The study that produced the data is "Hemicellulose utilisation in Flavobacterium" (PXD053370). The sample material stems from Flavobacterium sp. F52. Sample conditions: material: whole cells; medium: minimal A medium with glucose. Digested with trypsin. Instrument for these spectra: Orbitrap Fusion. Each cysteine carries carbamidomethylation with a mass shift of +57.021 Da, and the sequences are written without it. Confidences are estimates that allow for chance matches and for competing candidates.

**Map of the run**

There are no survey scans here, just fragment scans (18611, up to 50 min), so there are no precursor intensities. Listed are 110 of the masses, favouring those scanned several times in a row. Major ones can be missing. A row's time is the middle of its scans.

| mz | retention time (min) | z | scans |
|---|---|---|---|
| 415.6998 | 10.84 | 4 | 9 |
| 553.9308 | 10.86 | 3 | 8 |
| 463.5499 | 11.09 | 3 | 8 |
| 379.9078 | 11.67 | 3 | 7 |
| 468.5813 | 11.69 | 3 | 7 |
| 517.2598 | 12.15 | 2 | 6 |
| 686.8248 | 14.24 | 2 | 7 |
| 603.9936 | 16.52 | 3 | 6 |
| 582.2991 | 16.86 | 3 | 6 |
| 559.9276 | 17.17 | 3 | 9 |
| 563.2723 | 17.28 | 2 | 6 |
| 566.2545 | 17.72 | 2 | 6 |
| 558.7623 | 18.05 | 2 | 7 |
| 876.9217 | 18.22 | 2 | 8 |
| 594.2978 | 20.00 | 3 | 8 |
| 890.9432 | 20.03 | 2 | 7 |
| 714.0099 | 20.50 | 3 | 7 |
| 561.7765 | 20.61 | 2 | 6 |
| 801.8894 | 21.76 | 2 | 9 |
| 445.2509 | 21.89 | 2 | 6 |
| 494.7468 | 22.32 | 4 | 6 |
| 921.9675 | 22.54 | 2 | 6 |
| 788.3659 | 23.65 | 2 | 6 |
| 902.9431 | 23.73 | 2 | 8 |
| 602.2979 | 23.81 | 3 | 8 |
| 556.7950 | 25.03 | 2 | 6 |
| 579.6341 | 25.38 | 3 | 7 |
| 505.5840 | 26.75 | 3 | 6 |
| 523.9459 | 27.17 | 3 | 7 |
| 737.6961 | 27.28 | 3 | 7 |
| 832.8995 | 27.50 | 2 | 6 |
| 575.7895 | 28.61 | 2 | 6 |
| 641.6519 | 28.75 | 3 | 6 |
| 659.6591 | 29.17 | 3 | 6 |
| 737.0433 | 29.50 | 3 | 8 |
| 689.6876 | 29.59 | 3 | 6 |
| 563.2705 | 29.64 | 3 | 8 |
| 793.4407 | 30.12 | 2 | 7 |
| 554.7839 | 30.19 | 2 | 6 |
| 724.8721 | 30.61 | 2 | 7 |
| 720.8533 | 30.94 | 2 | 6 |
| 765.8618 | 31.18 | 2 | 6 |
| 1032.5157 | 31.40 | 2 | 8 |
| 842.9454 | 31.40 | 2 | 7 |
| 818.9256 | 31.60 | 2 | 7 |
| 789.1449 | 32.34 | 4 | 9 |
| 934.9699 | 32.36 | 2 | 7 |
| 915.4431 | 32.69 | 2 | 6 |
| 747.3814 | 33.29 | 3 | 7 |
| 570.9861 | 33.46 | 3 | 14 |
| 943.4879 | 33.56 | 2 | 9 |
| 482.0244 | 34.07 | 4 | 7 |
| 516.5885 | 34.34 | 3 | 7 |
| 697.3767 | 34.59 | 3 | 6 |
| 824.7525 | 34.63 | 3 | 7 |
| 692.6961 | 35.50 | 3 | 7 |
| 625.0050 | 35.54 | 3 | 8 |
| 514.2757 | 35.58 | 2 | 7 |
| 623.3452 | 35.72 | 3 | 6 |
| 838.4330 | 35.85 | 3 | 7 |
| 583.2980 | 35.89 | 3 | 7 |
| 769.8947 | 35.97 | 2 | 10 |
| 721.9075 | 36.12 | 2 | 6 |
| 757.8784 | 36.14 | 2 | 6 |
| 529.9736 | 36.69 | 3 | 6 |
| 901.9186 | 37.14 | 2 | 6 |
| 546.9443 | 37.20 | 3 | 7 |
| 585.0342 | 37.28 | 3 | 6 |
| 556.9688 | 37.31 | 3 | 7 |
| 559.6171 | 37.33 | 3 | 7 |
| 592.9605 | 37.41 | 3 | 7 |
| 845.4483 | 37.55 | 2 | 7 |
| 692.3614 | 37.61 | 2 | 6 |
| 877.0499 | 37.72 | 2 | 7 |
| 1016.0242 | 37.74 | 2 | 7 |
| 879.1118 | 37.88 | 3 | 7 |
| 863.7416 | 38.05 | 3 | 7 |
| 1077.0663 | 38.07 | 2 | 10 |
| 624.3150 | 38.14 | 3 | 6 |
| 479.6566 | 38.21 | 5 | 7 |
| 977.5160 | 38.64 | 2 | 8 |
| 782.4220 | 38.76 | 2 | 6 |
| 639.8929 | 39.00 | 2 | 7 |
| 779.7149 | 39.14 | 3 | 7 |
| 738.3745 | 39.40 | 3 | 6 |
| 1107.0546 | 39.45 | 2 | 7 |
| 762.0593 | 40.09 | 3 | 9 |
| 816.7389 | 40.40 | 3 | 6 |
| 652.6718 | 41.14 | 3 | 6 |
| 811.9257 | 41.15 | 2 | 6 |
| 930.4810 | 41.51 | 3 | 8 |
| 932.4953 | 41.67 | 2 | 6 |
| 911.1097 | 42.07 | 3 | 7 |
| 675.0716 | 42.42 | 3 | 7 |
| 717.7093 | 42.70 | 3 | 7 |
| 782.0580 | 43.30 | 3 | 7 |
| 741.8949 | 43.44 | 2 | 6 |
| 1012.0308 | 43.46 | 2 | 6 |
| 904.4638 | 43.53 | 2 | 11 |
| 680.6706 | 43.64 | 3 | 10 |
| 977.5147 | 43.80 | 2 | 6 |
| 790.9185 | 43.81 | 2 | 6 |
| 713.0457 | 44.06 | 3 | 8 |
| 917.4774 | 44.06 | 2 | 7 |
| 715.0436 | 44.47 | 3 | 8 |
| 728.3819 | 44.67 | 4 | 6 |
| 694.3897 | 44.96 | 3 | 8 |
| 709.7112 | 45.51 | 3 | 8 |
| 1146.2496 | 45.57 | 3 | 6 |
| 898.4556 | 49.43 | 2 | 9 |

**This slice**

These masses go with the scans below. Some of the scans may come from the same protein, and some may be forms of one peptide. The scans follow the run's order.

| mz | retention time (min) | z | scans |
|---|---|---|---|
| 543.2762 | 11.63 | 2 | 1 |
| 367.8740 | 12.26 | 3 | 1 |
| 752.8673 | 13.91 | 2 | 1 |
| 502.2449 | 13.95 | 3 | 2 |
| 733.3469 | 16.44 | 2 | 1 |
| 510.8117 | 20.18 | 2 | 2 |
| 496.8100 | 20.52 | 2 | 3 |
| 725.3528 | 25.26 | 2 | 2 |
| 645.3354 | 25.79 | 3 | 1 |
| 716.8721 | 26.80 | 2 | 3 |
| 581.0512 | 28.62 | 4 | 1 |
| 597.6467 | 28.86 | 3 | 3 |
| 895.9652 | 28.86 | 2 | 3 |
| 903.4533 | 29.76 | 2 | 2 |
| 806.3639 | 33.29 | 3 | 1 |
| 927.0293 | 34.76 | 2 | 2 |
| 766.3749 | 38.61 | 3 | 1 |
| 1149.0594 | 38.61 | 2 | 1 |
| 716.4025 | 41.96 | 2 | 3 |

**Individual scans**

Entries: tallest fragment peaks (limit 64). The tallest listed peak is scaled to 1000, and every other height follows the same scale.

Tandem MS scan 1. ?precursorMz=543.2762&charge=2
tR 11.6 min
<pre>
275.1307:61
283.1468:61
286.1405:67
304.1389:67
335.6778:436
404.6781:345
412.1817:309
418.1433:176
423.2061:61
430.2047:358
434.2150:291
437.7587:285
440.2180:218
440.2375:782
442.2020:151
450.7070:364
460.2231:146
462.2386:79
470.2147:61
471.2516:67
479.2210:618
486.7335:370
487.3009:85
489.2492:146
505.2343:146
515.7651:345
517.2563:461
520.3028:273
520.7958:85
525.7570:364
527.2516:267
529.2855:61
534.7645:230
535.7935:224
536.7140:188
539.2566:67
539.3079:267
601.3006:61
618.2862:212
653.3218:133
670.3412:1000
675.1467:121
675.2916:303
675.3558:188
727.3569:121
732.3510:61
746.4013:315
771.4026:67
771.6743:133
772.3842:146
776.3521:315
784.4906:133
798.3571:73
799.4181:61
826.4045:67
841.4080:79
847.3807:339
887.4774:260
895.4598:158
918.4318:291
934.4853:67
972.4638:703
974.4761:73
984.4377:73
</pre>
Proposed peptide: ISNTMVHQR [98%]
Source protein: AsnC family transcriptional regulator (NU08_0453, A0A444W5M7, Flavobacterium anhuiense)
Matched peaks: 335.68 -> y5++, 423.21 -> y3-NH3, 434.22 -> y7-H2O++, 440.24 -> y3, 486.73 -> y8++, 534.76 -> precursor-NH3++, 539.31 -> y4, 653.32 -> y5-NH3, 670.34 -> y5, 771.40 -> y6, 972.46 -> y8

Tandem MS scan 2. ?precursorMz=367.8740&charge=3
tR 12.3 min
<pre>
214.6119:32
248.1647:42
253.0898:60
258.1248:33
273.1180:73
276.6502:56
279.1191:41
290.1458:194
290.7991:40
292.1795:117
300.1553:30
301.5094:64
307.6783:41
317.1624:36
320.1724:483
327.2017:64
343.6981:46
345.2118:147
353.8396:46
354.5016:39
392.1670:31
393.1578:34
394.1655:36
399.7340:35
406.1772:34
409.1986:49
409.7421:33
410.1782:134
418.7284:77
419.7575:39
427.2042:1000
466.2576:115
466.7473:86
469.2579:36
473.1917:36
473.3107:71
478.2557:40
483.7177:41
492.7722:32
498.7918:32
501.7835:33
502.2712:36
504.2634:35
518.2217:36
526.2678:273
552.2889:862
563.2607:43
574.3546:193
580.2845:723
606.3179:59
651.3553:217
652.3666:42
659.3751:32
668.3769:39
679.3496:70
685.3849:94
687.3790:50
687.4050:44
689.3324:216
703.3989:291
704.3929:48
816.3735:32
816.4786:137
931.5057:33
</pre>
Proposed peptide: VADLETKPTK [99%]
Source protein: DNA topoisomerase 1 (topA, A0A444W1P6, Flavobacterium anhuiense)
Matched peaks: 248.16 -> y2, 327.20 -> y3-H2O, 345.21 -> y3, 399.73 -> y7-H2O++, 418.73 -> b8-H2O++, 466.26 -> y8++, 469.26 -> b9-H2O++, 473.31 -> y4, 478.26 -> b9++, 492.77 -> y9-H2O++, 501.78 -> y9++, 574.35 -> y5, 685.38 -> y6-H2O, 703.40 -> y6, 816.48 -> y7, 931.51 -> y8

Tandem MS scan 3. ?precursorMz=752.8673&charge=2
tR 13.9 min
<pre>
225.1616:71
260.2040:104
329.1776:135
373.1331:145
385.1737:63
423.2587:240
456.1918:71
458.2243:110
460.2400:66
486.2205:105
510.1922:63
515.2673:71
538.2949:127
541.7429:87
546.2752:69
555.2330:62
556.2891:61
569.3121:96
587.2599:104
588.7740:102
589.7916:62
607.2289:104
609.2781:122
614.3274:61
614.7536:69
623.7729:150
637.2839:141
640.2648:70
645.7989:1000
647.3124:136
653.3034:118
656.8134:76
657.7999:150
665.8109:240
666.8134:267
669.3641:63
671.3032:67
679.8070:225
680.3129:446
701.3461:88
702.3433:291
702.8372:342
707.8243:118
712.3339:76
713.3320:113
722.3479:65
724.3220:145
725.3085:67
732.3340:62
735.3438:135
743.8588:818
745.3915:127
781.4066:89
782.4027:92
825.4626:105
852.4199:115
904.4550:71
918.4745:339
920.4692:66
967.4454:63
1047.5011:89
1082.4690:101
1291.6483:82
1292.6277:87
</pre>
Proposed peptide: TLNEEHKDDYLK [99%]
Matched peaks: 329.18 -> b3, 373.13 -> int. NEE, 423.26 -> y3, 458.22 -> b4, 486.22 -> int. LNEE, 510.19 -> int. NEEH, 538.29 -> y4, 541.74 -> b9++, 587.26 -> b5, 588.77 -> y9++, 614.75 -> b10-NH3++, 637.28 -> y10-NH3++, 645.80 -> y10++, 653.30 -> y5, 671.30 -> b11-NH3++, 679.81 -> b11++, 702.34 -> y11++, 724.32 -> b6, 743.86 -> precursor-H2O++, 781.41 -> y6, 852.42 -> b7, 918.47 -> y7, 967.45 -> b8, 1047.50 -> y8, 1082.47 -> b9

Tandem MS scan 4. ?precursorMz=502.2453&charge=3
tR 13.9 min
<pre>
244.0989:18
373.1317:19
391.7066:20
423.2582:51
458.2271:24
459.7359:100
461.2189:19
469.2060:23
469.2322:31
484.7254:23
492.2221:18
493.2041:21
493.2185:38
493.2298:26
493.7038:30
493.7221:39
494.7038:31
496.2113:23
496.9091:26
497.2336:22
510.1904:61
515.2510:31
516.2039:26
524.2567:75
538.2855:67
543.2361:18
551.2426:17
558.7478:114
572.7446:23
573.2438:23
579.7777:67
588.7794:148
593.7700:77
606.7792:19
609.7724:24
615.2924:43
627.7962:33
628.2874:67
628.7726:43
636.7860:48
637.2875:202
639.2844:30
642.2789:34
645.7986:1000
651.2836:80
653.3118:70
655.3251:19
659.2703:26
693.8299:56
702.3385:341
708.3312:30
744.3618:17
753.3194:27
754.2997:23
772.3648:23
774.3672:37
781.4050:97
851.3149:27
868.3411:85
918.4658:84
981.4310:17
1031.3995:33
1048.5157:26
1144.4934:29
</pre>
The same neutral mass as scan 3, at another charge and at about the same time. The peaks in common include scan 3's y3, y4, y5, y6, y7, y9++, y10++ and y11++.
Proposed peptide: TLNEEHKDDYLK [99%]
Matched peaks: 373.13 -> int. NEE, 423.26 -> y3, 458.23 -> b4, 459.74 -> y7++, 496.21 -> int. HKDD, 510.19 -> int. NEEH, 515.25 -> y8-H2O++, 524.26 -> y8++, 538.29 -> y4, 579.78 -> y9-H2O++, 588.78 -> y9++, 637.29 -> y10-NH3++, 645.80 -> y10++, 653.31 -> y5, 693.83 -> y11-NH3++, 702.34 -> y11++, 781.41 -> y6, 918.47 -> y7

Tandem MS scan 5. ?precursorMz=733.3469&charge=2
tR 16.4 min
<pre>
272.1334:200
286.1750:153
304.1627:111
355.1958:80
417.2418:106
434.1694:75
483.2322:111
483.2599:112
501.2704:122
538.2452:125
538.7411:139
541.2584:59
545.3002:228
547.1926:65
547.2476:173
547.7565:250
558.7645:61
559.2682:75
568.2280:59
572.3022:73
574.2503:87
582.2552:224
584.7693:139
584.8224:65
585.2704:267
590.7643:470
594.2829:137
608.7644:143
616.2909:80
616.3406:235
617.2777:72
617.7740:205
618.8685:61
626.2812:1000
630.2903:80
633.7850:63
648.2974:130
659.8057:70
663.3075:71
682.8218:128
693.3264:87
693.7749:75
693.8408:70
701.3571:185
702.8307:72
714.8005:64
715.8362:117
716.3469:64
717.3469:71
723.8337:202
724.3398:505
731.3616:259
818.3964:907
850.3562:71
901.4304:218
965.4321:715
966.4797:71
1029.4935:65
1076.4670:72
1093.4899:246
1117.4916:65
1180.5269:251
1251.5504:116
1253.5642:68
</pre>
Proposed peptide: TLASQM(ox)SDAQLER [75%] / TIASQM(ox)SDAQLER [25%]
I/L variants: identical fragment masses.
Source protein: DNA topoisomerase 1 (topA, A0A444W1P6, Flavobacterium anhuiense)
Matched peaks (top candidate): 286.18 -> b3, 304.16 -> y2, 355.20 -> b4-H2O, 417.24 -> y3, 434.17 -> int. ASQM(ox), 483.26 -> b5-H2O, 501.27 -> b5, 538.25 -> y9-H2O++, 538.74 -> y9-NH3++, 545.30 -> y4, 547.25 -> y9++, 558.76 -> y10-CH4SO++, 559.27 -> y10-CH4SO++ M+1, 582.26 -> y10-NH3++, 590.76 -> y10++, 594.28 -> y11-CH4SO++, 616.34 -> y5, 617.28 -> y11-H2O++, 617.77 -> y11-NH3++, 626.28 -> y11++, 630.29 -> b6-H2O, 648.30 -> b6, 682.82 -> y12++, 724.34 -> precursor-H2O++, 731.36 -> y6, 818.40 -> y7, 850.36 -> b8, 901.43 -> y8-CH4SO, 965.43 -> y8, 1029.49 -> y9-CH4SO, 1076.47 -> y9-NH3, 1093.49 -> y9, 1180.53 -> y10, 1251.55 -> y11

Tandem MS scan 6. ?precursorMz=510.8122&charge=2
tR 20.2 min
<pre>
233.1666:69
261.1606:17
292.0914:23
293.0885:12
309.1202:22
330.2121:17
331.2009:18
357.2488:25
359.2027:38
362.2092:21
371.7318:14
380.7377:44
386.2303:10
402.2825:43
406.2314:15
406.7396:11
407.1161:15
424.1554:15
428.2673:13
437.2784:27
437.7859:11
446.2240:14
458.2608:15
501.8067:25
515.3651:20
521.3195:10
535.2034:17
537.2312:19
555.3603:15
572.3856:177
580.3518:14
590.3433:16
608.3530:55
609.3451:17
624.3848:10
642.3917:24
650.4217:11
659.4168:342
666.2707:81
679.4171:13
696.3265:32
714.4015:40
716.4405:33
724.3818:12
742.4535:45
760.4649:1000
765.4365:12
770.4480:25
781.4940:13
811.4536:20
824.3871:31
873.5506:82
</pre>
Proposed peptide: FITSGIVKR [99%]
Source protein: Large ribosomal subunit protein bL9 (rplI, A0A444VSQ4, Flavobacterium anhuiense)
Matched peaks: 233.17 -> a2, 261.16 -> b2, 330.21 -> y6++, 362.21 -> b3, 371.73 -> y7-H2O++, 380.74 -> y7++, 402.28 -> y3, 428.27 -> y8-H2O++, 437.28 -> y8++, 501.81 -> precursor-H2O++, 515.37 -> y4, 555.36 -> y5-NH3, 572.39 -> y5, 642.39 -> y6-NH3, 659.42 -> y6, 742.45 -> y7-H2O, 760.46 -> y7, 873.55 -> y8

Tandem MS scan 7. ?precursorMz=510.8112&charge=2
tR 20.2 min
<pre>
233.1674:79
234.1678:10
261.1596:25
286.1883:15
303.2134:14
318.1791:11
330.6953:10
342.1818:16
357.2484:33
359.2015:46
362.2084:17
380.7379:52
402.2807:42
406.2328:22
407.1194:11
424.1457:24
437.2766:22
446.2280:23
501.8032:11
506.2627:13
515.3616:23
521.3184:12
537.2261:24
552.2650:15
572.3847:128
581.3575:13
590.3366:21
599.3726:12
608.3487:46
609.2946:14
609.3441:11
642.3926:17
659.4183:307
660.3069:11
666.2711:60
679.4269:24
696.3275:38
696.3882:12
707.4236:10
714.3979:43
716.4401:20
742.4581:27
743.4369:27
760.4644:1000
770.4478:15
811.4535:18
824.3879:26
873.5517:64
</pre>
The same precursor as scan 6 and at about the same time. The peaks in common include that scan's y3, y4, y5, y6, y7, y7++, y8 and y8++.
Proposed peptide: FITSGIVKR [99%]
Source protein: Large ribosomal subunit protein bL9 (rplI, A0A444VSQ4, Flavobacterium anhuiense)
Matched peaks: 233.17 -> a2, 261.16 -> b2, 286.19 -> y2-NH3, 303.21 -> y2, 362.21 -> b3, 380.74 -> y7++, 402.28 -> y3, 437.28 -> y8++, 501.80 -> precursor-H2O++, 506.26 -> b5, 515.36 -> y4, 572.38 -> y5, 642.39 -> y6-NH3, 659.42 -> y6, 742.46 -> y7-H2O, 743.44 -> y7-NH3, 760.46 -> y7, 873.55 -> y8

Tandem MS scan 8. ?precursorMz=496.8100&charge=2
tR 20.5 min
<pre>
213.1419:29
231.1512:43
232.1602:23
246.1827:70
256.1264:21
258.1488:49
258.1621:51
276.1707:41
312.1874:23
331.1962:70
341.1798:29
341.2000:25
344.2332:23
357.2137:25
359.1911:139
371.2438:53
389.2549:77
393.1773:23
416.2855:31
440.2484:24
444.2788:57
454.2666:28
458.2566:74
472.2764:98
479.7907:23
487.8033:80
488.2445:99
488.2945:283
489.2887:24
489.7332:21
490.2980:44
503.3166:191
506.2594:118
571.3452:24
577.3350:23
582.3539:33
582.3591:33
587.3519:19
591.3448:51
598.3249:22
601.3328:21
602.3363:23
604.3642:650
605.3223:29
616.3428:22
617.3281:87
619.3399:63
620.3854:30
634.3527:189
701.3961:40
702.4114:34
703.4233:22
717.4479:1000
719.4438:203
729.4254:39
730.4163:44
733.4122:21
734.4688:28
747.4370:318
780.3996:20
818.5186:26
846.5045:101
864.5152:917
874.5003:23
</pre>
Proposed peptide: KFITSGIVK [99%]
Source protein: Large ribosomal subunit protein bL9 (rplI, A0A444VSQ4, Flavobacterium anhuiense)
Matched peaks: 246.18 -> y2, 258.16 -> b2-H2O, 276.17 -> b2, 357.21 -> int. SGIV, 359.19 -> int. ITSG, 371.24 -> b3-H2O, 389.25 -> b3, 416.29 -> y4, 487.80 -> precursor-H2O++, 488.29 -> precursor-NH3++, 490.30 -> b4, 503.32 -> y5, 577.34 -> b5, 604.36 -> y6, 616.34 -> b6-H2O, 617.33 -> b6-NH3, 634.35 -> b6, 717.45 -> y7, 719.44 -> a7, 729.43 -> b7-H2O, 730.42 -> b7-NH3, 747.44 -> b7, 846.50 -> b8, 864.52 -> y8

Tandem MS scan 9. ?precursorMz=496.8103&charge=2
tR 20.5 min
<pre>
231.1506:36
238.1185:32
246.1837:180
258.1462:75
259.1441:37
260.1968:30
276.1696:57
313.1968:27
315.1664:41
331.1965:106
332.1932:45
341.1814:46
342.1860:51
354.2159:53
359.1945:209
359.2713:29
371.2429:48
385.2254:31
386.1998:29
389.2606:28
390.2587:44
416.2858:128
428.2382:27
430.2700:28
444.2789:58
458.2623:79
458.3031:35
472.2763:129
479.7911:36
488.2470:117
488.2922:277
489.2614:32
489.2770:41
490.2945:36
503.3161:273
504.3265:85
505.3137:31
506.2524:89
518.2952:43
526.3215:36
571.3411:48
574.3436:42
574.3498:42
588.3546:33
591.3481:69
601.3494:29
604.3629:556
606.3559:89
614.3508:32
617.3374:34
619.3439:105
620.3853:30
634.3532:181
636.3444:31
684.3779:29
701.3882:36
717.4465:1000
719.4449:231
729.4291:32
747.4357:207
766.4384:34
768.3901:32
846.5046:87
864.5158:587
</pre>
Same precursor as scan 8 and at about the same time. Recurring here: that scan's b7, b8, y2, y4, y5, y6, y7 and y8.
Proposed peptide: KFITSGIVK [99%]
Source protein: Large ribosomal subunit protein bL9 (rplI, A0A444VSQ4, Flavobacterium anhuiense)
Matched peaks: 246.18 -> y2, 258.15 -> int. SGI, 259.14 -> b2-NH3, 276.17 -> b2, 371.24 -> b3-H2O, 416.29 -> y4, 488.29 -> precursor-NH3++, 503.32 -> y5, 604.36 -> y6, 606.36 -> a6, 634.35 -> b6, 717.45 -> y7, 719.44 -> a7, 729.43 -> b7-H2O, 747.44 -> b7, 846.50 -> b8, 864.52 -> y8

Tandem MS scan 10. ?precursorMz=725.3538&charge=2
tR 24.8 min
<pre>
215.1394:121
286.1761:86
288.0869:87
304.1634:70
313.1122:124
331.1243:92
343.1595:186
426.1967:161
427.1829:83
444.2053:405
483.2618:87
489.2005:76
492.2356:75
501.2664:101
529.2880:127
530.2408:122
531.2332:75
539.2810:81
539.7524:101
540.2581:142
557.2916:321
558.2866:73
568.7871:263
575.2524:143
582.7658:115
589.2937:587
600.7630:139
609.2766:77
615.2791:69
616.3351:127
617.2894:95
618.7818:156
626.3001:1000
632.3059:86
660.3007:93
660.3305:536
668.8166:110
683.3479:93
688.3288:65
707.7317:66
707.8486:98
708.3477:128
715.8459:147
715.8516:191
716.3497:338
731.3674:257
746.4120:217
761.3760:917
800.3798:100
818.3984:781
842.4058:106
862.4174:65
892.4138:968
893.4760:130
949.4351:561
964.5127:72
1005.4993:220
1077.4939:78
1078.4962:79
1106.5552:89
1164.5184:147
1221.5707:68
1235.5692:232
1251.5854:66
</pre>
Proposed peptide: TLASQMSDAQLER [75%] / TIASQMSDAQLER [25%]
I/L variants: identical fragment masses.
Source protein: DNA topoisomerase 1 (topA, A0A444W1P6, Flavobacterium anhuiense)
Matched peaks (top candidate): 215.14 -> b2, 286.18 -> b3, 304.16 -> y2, 483.26 -> b5-H2O, 501.27 -> b5, 530.24 -> y9-H2O++, 582.77 -> y10++, 609.28 -> y11-H2O++, 615.28 -> b6-NH3, 616.34 -> y5, 632.31 -> b6, 716.35 -> precursor-H2O++, 731.37 -> y6, 800.38 -> y7-H2O, 818.40 -> y7, 949.44 -> y8, 1077.49 -> y9, 1078.50 -> y9 M+1, 1164.52 -> y10, 1235.57 -> y11

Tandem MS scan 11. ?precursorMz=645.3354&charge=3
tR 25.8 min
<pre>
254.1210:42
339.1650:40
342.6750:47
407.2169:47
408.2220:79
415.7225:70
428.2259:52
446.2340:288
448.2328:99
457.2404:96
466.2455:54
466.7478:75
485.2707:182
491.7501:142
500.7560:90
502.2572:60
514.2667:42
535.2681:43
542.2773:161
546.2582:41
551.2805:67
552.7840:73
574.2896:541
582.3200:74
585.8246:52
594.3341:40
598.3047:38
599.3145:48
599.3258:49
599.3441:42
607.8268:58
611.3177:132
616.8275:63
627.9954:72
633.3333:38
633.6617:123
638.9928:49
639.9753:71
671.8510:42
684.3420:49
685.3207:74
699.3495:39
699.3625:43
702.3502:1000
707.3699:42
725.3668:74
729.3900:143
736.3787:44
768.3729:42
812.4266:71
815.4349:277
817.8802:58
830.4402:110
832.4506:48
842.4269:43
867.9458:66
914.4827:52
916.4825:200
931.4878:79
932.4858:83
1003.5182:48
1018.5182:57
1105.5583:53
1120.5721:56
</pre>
Proposed peptide: KSPTAPFTTSTLQQEAAR [99%]
Source protein: DNA topoisomerase 1 (topA, A0A444W1P6, Flavobacterium anhuiense)
Matched peaks: 342.68 -> y6-H2O++, 408.22 -> y7++, 415.72 -> b8++, 428.23 -> y4-H2O, 446.23 -> y4, 457.24 -> b9-H2O++, 466.25 -> b9++, 485.27 -> b5, 500.76 -> b10-H2O++, 502.26 -> y9++, 514.27 -> int. PTAPF, 551.28 -> b11-H2O++, 552.78 -> y10++, 574.29 -> y5, 582.32 -> b6, 607.83 -> b12-H2O++, 616.83 -> b12++, 671.85 -> b13-H2O++, 684.34 -> y6-H2O, 685.32 -> y6-NH3, 702.35 -> y6, 725.37 -> y13++, 729.39 -> b7, 736.38 -> b14-NH3++, 812.43 -> b8-H2O, 815.43 -> y7, 830.44 -> b8, 916.48 -> y8, 931.49 -> b9, 932.49 -> b9 M+1, 1003.52 -> y9, 1018.52 -> b10

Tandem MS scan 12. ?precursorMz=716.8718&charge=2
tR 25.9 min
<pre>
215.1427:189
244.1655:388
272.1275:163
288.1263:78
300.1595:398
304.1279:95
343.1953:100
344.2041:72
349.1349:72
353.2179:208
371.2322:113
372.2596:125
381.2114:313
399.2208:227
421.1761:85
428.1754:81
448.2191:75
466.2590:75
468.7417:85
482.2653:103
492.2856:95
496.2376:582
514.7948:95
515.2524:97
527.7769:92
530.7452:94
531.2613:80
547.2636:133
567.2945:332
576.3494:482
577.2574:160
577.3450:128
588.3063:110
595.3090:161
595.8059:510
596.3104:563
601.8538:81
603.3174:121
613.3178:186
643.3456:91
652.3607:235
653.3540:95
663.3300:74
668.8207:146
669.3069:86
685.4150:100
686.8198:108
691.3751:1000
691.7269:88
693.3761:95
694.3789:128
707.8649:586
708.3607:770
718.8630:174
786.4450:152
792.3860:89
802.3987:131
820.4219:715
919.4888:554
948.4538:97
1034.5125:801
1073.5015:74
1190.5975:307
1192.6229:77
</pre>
Proposed peptide: EIGVDVEN(deam)GFKPK [99%]
Source protein: DNA topoisomerase 1 (topA, A0A444W1P6, Flavobacterium anhuiense)
Matched peaks: 244.17 -> y2, 372.26 -> y3, 381.21 -> b4-H2O, 399.22 -> b4, 448.22 -> int. N(deam)GFK, 496.24 -> b5-H2O, 567.29 -> y10++, 576.35 -> y5, 595.31 -> b6-H2O, 595.81 -> y11++, 596.31 -> y11++ M+1, 613.32 -> b6, 643.35 -> y12-H2O++, 691.38 -> y6, 707.86 -> precursor-H2O++, 708.36 -> precursor-NH3++, 820.42 -> y7, 919.49 -> y8, 1034.51 -> y9, 1190.60 -> y11

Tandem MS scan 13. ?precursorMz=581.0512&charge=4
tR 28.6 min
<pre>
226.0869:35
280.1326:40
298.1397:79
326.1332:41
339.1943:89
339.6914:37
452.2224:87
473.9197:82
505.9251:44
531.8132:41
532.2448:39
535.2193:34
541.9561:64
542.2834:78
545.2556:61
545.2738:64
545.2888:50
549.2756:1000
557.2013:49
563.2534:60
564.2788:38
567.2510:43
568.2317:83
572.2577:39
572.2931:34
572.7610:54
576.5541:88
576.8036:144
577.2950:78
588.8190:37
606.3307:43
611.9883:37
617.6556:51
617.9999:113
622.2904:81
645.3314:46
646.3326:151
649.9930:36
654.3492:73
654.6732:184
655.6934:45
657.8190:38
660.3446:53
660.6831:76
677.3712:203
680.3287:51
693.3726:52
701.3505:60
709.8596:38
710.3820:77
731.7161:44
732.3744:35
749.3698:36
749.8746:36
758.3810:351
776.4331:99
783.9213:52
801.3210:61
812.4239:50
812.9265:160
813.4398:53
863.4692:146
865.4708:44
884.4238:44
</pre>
Proposed peptide: QDVQNLGFKDDVVSVKPGYGR [99%]
Source protein: Large ribosomal subunit protein bL9 (rplI, A0A444VSQ4, Flavobacterium anhuiense)
Matched peaks: 326.13 -> b3-NH3, 339.19 -> y6++, 452.22 -> y4, 473.92 -> y13+++, 532.24 -> y5-NH3, 541.96 -> y15+++, 549.28 -> y5, 564.28 -> b10-H2O++, 567.25 -> b5-H2O, 568.23 -> b5-NH3, 576.55 -> precursor-H2O++++, 576.80 -> precursor-NH3++++, 588.82 -> y11++, 617.66 -> y17+++, 622.29 -> b11-NH3++, 646.33 -> y12++, 660.34 -> y18+++, 660.68 -> y18+++ M+1, 677.37 -> y6, 680.33 -> b12++, 693.37 -> y19+++, 710.38 -> y13++, 731.72 -> y20+++, 776.43 -> y7, 783.92 -> y14++, 812.42 -> y15++, 863.47 -> y8, 884.42 -> b8-H2O

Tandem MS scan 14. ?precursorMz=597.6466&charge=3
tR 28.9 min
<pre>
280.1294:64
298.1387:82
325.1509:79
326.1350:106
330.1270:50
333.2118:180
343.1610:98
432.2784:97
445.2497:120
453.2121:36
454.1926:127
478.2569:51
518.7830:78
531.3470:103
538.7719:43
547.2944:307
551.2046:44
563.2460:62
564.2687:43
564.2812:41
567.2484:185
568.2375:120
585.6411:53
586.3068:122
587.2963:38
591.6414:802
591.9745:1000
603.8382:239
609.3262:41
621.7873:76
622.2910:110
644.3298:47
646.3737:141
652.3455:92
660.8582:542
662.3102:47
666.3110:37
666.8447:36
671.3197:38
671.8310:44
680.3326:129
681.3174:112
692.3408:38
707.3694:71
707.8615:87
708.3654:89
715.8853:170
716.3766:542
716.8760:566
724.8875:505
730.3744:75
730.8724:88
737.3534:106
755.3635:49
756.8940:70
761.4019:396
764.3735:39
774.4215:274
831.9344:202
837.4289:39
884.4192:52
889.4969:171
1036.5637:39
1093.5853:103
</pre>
Relative to scan 13, this peptide measures about 530.26 Da lighter. Shared peaks include that scan's b12++. Shifted by that mass, divided by the ion's charge: that scan's y8 to 333.21 (y3 here), y13++ to 445.25 (y8++ here), y14++ to 518.78 (y9++ here), y15++ to 547.29 (y10++ here).
Proposed peptide: QDVQNLGFKDDVVSVK [99%]
Source protein: Large ribosomal subunit protein bL9 (rplI, A0A444VSQ4, Flavobacterium anhuiense)
Matched peaks: 325.15 -> b3-H2O, 326.14 -> b3-NH3, 330.13 -> int. DDV, 333.21 -> y3, 343.16 -> b3, 432.28 -> y4, 445.25 -> y8++, 453.21 -> b4-H2O, 454.19 -> b4-NH3, 518.78 -> y9++, 531.35 -> y5, 547.29 -> y10++, 564.28 -> b10-H2O++, 567.25 -> b5-H2O, 568.24 -> b5-NH3, 591.64 -> precursor-H2O+++, 591.97 -> precursor-NH3+++, 603.84 -> y11++, 621.79 -> b11-H2O++, 622.29 -> b11-H2O++ M+1, 646.37 -> y6, 652.35 -> y12-NH3++, 660.86 -> y12++, 671.32 -> b12-H2O++, 680.33 -> b12++, 681.32 -> b6-NH3, 715.89 -> y13-H2O++, 716.38 -> y13-NH3++, 716.88 -> y13-NH3++ M+1, 724.89 -> y13++, 737.35 -> b7-H2O, 755.36 -> b7, 761.40 -> y7, 764.37 -> b14-H2O++, 774.42 -> y14++, 831.93 -> y15++, 884.42 -> b8-H2O, 889.50 -> y8, 1036.56 -> y9, 1093.59 -> y10

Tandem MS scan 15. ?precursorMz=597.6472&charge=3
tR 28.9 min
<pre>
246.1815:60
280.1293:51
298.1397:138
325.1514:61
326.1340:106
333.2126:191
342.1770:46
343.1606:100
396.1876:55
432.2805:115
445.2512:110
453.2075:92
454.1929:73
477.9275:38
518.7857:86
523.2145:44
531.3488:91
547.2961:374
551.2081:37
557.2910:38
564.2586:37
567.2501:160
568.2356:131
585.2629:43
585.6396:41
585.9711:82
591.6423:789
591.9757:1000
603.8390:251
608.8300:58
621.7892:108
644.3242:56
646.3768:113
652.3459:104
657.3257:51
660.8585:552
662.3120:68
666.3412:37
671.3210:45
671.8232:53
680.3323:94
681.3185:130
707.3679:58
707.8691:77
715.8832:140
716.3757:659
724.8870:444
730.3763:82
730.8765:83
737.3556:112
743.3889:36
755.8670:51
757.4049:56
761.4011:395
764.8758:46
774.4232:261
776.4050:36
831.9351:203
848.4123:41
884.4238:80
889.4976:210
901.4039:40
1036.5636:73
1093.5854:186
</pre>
The same precursor as scan 14 and at about the same time. The peaks in common include that scan's y9++, y10, y10++, y11++, y12++, y13++, y14++ and y15++.
Proposed peptide: QDVQNLGFKDDVVSVK [99%]
Source protein: Large ribosomal subunit protein bL9 (rplI, A0A444VSQ4, Flavobacterium anhuiense)
Matched peaks: 246.18 -> y2, 325.15 -> b3-H2O, 326.13 -> b3-NH3, 333.21 -> y3, 342.18 -> int. VQN, 343.16 -> b3, 432.28 -> y4, 445.25 -> y8++, 453.21 -> b4-H2O, 454.19 -> b4-NH3, 518.79 -> y9++, 531.35 -> y5, 547.30 -> y10++, 567.25 -> b5-H2O, 568.24 -> b5-NH3, 585.26 -> b5, 591.64 -> precursor-H2O+++, 591.98 -> precursor-NH3+++, 603.84 -> y11++, 621.79 -> b11-H2O++, 646.38 -> y6, 652.35 -> y12-NH3++, 660.86 -> y12++, 671.32 -> b12-H2O++, 671.82 -> b12-H2O++ M+1, 680.33 -> b12++, 681.32 -> b6-NH3, 715.88 -> y13-H2O++, 716.38 -> y13-NH3++, 724.89 -> y13++, 737.36 -> b7-H2O, 743.39 -> y7-H2O, 761.40 -> y7, 774.42 -> y14++, 831.94 -> y15++, 884.42 -> b8-H2O, 889.50 -> y8, 1036.56 -> y9, 1093.59 -> y10

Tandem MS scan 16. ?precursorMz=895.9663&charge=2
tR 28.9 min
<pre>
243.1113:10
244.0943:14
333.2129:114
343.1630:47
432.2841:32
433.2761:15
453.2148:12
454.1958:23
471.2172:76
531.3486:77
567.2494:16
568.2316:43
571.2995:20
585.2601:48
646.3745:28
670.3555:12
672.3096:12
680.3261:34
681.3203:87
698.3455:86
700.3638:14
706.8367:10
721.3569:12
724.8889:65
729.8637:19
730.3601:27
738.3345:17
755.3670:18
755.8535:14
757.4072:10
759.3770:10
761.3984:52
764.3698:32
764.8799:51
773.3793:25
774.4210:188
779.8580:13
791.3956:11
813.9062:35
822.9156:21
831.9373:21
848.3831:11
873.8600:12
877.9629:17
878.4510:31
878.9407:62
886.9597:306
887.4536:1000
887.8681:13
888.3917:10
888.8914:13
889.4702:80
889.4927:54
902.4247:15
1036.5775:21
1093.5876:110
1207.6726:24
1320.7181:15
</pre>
The same neutral mass as scan 14, at another charge and at about the same time. Shared peaks include that scan's y6, y7, y8, y9, y10, y13++, y14++ and y15++.
Proposed peptide: QDVQNLGFKDDVVSVK [99%]
Source protein: Large ribosomal subunit protein bL9 (rplI, A0A444VSQ4, Flavobacterium anhuiense)
Matched peaks: 244.09 -> b2, 333.21 -> y3, 343.16 -> b3, 432.28 -> y4, 453.21 -> b4-H2O, 454.20 -> b4-NH3, 471.22 -> b4, 531.35 -> y5, 567.25 -> b5-H2O, 568.23 -> b5-NH3, 585.26 -> b5, 646.37 -> y6, 670.36 -> a6, 680.33 -> b12++, 681.32 -> b6-NH3, 698.35 -> b6, 721.36 -> b13-NH3++, 724.89 -> y13++, 729.86 -> b13++, 730.36 -> b13++ M+1, 738.33 -> b7-NH3, 755.37 -> b7, 761.40 -> y7, 764.37 -> b14-H2O++, 773.38 -> b14++, 774.42 -> y14++, 813.91 -> b15-H2O++, 822.92 -> b15++, 831.94 -> y15++, 886.96 -> precursor-H2O++, 887.45 -> precursor-NH3++, 889.49 -> y8, 902.42 -> b8, 1036.58 -> y9, 1093.59 -> y10, 1320.72 -> y12

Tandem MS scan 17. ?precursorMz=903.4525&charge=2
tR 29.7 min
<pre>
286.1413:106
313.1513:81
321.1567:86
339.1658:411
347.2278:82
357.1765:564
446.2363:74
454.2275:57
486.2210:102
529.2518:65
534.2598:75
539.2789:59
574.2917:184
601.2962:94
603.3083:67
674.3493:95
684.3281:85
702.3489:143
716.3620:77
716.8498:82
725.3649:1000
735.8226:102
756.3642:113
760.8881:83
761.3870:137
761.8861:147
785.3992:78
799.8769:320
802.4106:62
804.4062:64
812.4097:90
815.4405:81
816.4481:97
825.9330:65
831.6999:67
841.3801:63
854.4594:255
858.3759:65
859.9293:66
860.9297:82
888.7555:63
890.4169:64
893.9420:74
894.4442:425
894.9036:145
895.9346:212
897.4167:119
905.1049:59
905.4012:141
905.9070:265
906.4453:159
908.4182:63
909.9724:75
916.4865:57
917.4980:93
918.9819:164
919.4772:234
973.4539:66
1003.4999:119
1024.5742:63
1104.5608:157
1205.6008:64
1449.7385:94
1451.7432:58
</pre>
Against scan 11, the neutral mass is about 128.09 Da lighter. Shared peaks include scan 11's y4, y5, y7, y8, y9 and y13++. Shifted by that mass: that scan's b5 to 357.18 (b4 here), b6 to 454.23 (b5 here), b7 to 601.30 (b6 here), b8 to 702.35 (b7 here), b10 to 890.42 (b9 here).
Proposed peptide: SPTAPFTTSTLQQEAAR [99%]
Source protein: DNA topoisomerase 1 (topA, A0A444W1P6, Flavobacterium anhuiense)
Matched peaks: 286.14 -> b3, 339.17 -> b4-H2O, 357.18 -> b4, 446.24 -> y4, 454.23 -> b5, 574.29 -> y5, 601.30 -> b6, 603.31 -> y11++, 674.35 -> a7, 684.33 -> b7-H2O, 702.35 -> b7, 716.36 -> y13-H2O++, 716.85 -> y13-NH3++, 725.36 -> y13++, 760.89 -> y14++, 761.39 -> y14++ M+1, 761.89 -> y14++ M+2, 802.41 -> y15-H2O++, 815.44 -> y7, 859.93 -> y16++, 890.42 -> b9, 894.44 -> precursor-H2O++, 916.49 -> y8, 973.45 -> b10-H2O, 1003.50 -> y9, 1104.56 -> b11, 1205.60 -> y11, 1449.74 -> y13

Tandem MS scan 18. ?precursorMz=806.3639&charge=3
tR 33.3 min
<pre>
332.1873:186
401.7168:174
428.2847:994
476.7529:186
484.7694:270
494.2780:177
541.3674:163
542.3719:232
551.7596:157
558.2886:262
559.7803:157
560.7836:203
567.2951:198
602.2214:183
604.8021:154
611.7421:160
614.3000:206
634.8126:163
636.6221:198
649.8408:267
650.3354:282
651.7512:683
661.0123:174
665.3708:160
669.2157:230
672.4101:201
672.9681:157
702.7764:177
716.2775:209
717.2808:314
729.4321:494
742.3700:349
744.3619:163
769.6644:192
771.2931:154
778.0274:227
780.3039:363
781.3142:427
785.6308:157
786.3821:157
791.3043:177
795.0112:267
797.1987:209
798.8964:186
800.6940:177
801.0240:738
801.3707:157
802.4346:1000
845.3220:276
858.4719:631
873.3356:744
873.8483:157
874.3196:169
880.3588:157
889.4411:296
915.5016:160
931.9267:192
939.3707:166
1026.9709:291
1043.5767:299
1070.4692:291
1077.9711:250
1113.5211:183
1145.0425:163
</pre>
Proposed peptide: VYLEGHDDDEEEQEGMLPALK [90%]
Source protein: DNA topoisomerase 1 (topA, A0A444W1P6, Flavobacterium anhuiense)
Matched peaks: 428.28 -> y4, 541.37 -> y5, 558.29 -> y10++, 614.30 -> y11-NH3++, 651.75 -> b11++, 672.41 -> y6, 716.28 -> b12++, 729.43 -> y7, 771.29 -> b13-H2O++, 780.30 -> b13++, 800.69 -> precursor-NH3+++, 858.47 -> y8, 873.34 -> b15++, 1077.97 -> y19++

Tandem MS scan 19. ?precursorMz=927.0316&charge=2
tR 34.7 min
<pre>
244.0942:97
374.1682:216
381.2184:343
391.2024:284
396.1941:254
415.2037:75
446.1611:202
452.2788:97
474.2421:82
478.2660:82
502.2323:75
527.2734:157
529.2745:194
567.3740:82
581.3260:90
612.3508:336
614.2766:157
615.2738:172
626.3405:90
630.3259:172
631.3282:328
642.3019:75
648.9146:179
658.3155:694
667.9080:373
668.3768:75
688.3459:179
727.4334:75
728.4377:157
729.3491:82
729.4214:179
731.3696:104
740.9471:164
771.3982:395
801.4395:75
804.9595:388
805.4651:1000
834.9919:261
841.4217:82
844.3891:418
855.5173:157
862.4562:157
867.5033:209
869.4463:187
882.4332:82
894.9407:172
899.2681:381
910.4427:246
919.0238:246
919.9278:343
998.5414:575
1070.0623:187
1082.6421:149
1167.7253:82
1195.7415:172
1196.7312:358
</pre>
Proposed peptide: MIEQGVIGGIKPIIQEK [99%]
Source protein: AsnC family transcriptional regulator (NU08_0453, A0A444W5M7, Flavobacterium anhuiense)
Matched peaks: 374.17 -> b3, 452.28 -> int. PIIQ, 502.23 -> b4, 581.33 -> int. PIIQE, 612.35 -> b12++, 658.32 -> b6, 667.91 -> y13-NH3++, 727.43 -> y6, 771.40 -> b7, 804.96 -> y15++, 855.52 -> y7, 998.54 -> b10, 1082.64 -> y10, 1195.74 -> y11

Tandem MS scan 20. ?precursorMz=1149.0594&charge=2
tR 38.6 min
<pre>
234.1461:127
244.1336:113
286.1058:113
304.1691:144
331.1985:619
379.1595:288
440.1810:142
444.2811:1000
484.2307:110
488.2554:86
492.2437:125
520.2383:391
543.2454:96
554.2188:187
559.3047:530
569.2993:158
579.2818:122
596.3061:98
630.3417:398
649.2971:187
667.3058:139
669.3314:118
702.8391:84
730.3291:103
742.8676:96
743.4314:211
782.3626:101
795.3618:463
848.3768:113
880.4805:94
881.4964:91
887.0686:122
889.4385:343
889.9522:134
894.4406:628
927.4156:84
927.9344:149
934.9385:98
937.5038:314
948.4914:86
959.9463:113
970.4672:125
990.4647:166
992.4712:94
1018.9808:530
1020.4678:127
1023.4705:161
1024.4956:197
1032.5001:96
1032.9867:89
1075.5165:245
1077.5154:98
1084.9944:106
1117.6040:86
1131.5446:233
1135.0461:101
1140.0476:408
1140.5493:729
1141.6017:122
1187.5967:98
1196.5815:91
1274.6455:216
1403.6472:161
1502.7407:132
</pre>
Proposed peptide: FLGSDFQVESSYGHIADLPSK [99%]
Source protein: DNA topoisomerase 1 (topA, A0A444W1P6, Flavobacterium anhuiense)
Matched peaks: 234.15 -> y2, 331.20 -> y3, 444.28 -> y4, 492.24 -> a5, 520.24 -> b5, 559.30 -> y5, 630.34 -> y6, 649.30 -> b6-H2O, 667.31 -> b6, 742.87 -> y14-H2O++, 743.43 -> y7, 795.36 -> b7, 880.48 -> y8, 889.44 -> y16++, 894.44 -> b8, 927.42 -> b17++, 937.50 -> y9, 990.46 -> y18++, 1018.98 -> y19++, 1023.47 -> b9, 1032.50 -> b19++, 1075.52 -> y20++, 1140.05 -> precursor-H2O++, 1140.55 -> precursor-NH3++, 1187.60 -> y11, 1274.65 -> y12, 1502.74 -> y14

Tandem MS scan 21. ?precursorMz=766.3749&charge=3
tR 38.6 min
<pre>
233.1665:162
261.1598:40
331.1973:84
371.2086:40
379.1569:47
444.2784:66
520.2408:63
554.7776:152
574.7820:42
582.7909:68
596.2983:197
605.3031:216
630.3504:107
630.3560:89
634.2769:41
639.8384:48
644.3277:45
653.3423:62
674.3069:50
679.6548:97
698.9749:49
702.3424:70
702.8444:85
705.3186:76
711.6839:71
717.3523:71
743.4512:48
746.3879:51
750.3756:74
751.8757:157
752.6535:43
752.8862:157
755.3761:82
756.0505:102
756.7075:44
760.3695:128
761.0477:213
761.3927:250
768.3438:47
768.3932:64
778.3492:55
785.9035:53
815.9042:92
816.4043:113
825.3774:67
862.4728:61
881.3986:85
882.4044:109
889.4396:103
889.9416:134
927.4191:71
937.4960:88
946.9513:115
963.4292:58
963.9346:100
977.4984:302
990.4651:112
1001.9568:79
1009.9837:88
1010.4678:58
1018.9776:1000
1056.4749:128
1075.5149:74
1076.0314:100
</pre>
Same neutral mass as scan 20, in a different charge state and at about the same time. The peaks in common include scan 20's y3, y4, y6, y9, y16++, y18++, y19++ and y20++.
Proposed peptide: FLGSDFQVESSYGHIADLPSK [99%]
Source protein: DNA topoisomerase 1 (topA, A0A444W1P6, Flavobacterium anhuiense)
Matched peaks: 233.17 -> a2, 261.16 -> b2, 331.20 -> y3, 444.28 -> y4, 520.24 -> b5, 630.35 -> y6, 679.65 -> y19+++, 702.34 -> y13++, 702.84 -> y13++ M+1, 717.35 -> y20+++, 751.88 -> y14++, 760.37 -> precursor-H2O+++, 815.90 -> y15++, 816.40 -> y15++ M+1, 825.38 -> b15-H2O++, 862.47 -> y8-H2O, 889.44 -> y16++, 889.94 -> y16++ M+1, 927.42 -> b17++, 937.50 -> y9, 946.95 -> y17++, 990.47 -> y18++, 1009.98 -> y19-H2O++, 1010.47 -> y19-NH3++, 1018.98 -> y19++, 1075.51 -> y20++

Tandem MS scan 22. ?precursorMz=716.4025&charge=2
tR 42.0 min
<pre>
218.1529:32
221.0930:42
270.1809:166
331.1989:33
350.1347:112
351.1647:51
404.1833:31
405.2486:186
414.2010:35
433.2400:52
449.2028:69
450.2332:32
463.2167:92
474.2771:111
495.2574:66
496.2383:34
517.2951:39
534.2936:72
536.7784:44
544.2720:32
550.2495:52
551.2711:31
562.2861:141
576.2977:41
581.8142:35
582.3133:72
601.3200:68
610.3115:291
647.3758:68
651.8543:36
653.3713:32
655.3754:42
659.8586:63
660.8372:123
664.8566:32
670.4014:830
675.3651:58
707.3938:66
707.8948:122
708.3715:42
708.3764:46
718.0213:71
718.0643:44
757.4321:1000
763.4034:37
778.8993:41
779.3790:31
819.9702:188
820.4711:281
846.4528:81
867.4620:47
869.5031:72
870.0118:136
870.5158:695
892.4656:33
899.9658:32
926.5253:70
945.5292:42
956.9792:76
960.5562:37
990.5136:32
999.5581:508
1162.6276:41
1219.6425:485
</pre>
Proposed peptide: LVGYELSPVLWR [99%]
Source protein: DNA topoisomerase 1 (topA, A0A444W1P6, Flavobacterium anhuiense)
Matched peaks: 221.09 -> int. GY, 270.18 -> b3, 350.13 -> int. GYE, 405.25 -> a4, 433.24 -> b4, 449.20 -> int. VGYE, 463.22 -> int. GYEL, 474.28 -> y3, 534.29 -> a5, 544.27 -> b5-H2O, 562.29 -> b5, 581.81 -> y9++, 601.32 -> y10-H2O++, 647.38 -> a6, 653.37 -> y5-NH3, 659.86 -> y11++, 670.40 -> y5, 675.37 -> b6, 707.39 -> precursor-H2O++, 757.43 -> y6, 870.52 -> y7, 999.56 -> y8, 1162.63 -> y9, 1219.64 -> y10

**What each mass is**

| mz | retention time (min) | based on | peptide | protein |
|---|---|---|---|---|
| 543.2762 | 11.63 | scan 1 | ISNTMVHQR | AsnC family transcriptional regulator (A0A444W5M7) |
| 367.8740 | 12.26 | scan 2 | VADLETKPTK | topA |
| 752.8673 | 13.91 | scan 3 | TLNEEHKDDYLK | - |
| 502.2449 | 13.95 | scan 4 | TLNEEHKDDYLK | - |
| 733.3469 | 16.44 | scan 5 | TLASQM(ox)SDAQLER (I or L uncertain) | topA |
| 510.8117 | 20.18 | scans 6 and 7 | FITSGIVKR | rplI |
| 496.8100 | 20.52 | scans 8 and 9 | KFITSGIVK | rplI |
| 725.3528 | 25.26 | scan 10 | TLASQMSDAQLER (I or L uncertain) | topA |
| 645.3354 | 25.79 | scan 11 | KSPTAPFTTSTLQQEAAR | topA |
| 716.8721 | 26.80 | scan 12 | EIGVDVEN(deam)GFKPK | topA |
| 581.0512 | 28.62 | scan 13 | QDVQNLGFKDDVVSVKPGYGR | rplI |
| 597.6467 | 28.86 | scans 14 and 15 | QDVQNLGFKDDVVSVK | rplI |
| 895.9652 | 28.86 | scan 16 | QDVQNLGFKDDVVSVK | rplI |
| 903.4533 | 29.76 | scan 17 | SPTAPFTTSTLQQEAAR | topA |
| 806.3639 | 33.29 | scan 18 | VYLEGHDDDEEEQEGMLPALK | topA |
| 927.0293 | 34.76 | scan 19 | MIEQGVIGGIKPIIQEK | AsnC family transcriptional regulator (A0A444W5M7) |
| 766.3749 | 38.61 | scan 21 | FLGSDFQVESSYGHIADLPSK | topA |
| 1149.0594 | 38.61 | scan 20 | FLGSDFQVESSYGHIADLPSK | topA |
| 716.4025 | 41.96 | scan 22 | LVGYELSPVLWR | topA |

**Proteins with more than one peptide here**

- Scans 1 and 19: 2 peptides of AsnC family transcriptional regulator (NU08_0453, A0A444W5M7, Flavobacterium anhuiense). These scans cover residues 32-40 and 44-60 of its 150 residues.
- Scans 2, 5, 10, 11, 12, 17, 18, 20, 21 and 22: 8 peptides of DNA topoisomerase 1 (topA, A0A444W1P6, Flavobacterium anhuiense). These scans cover residues 27-60, 152-163, 240-267, 366-378 and 407-427 of its 849 residues.
- Scans 6, 7, 8, 9, 13, 14, 15 and 16: 4 peptides of Large ribosomal subunit protein bL9 (rplI, A0A444VSQ4, Flavobacterium anhuiense). These scans cover residues 7-27 and 111-120 of its 146 residues.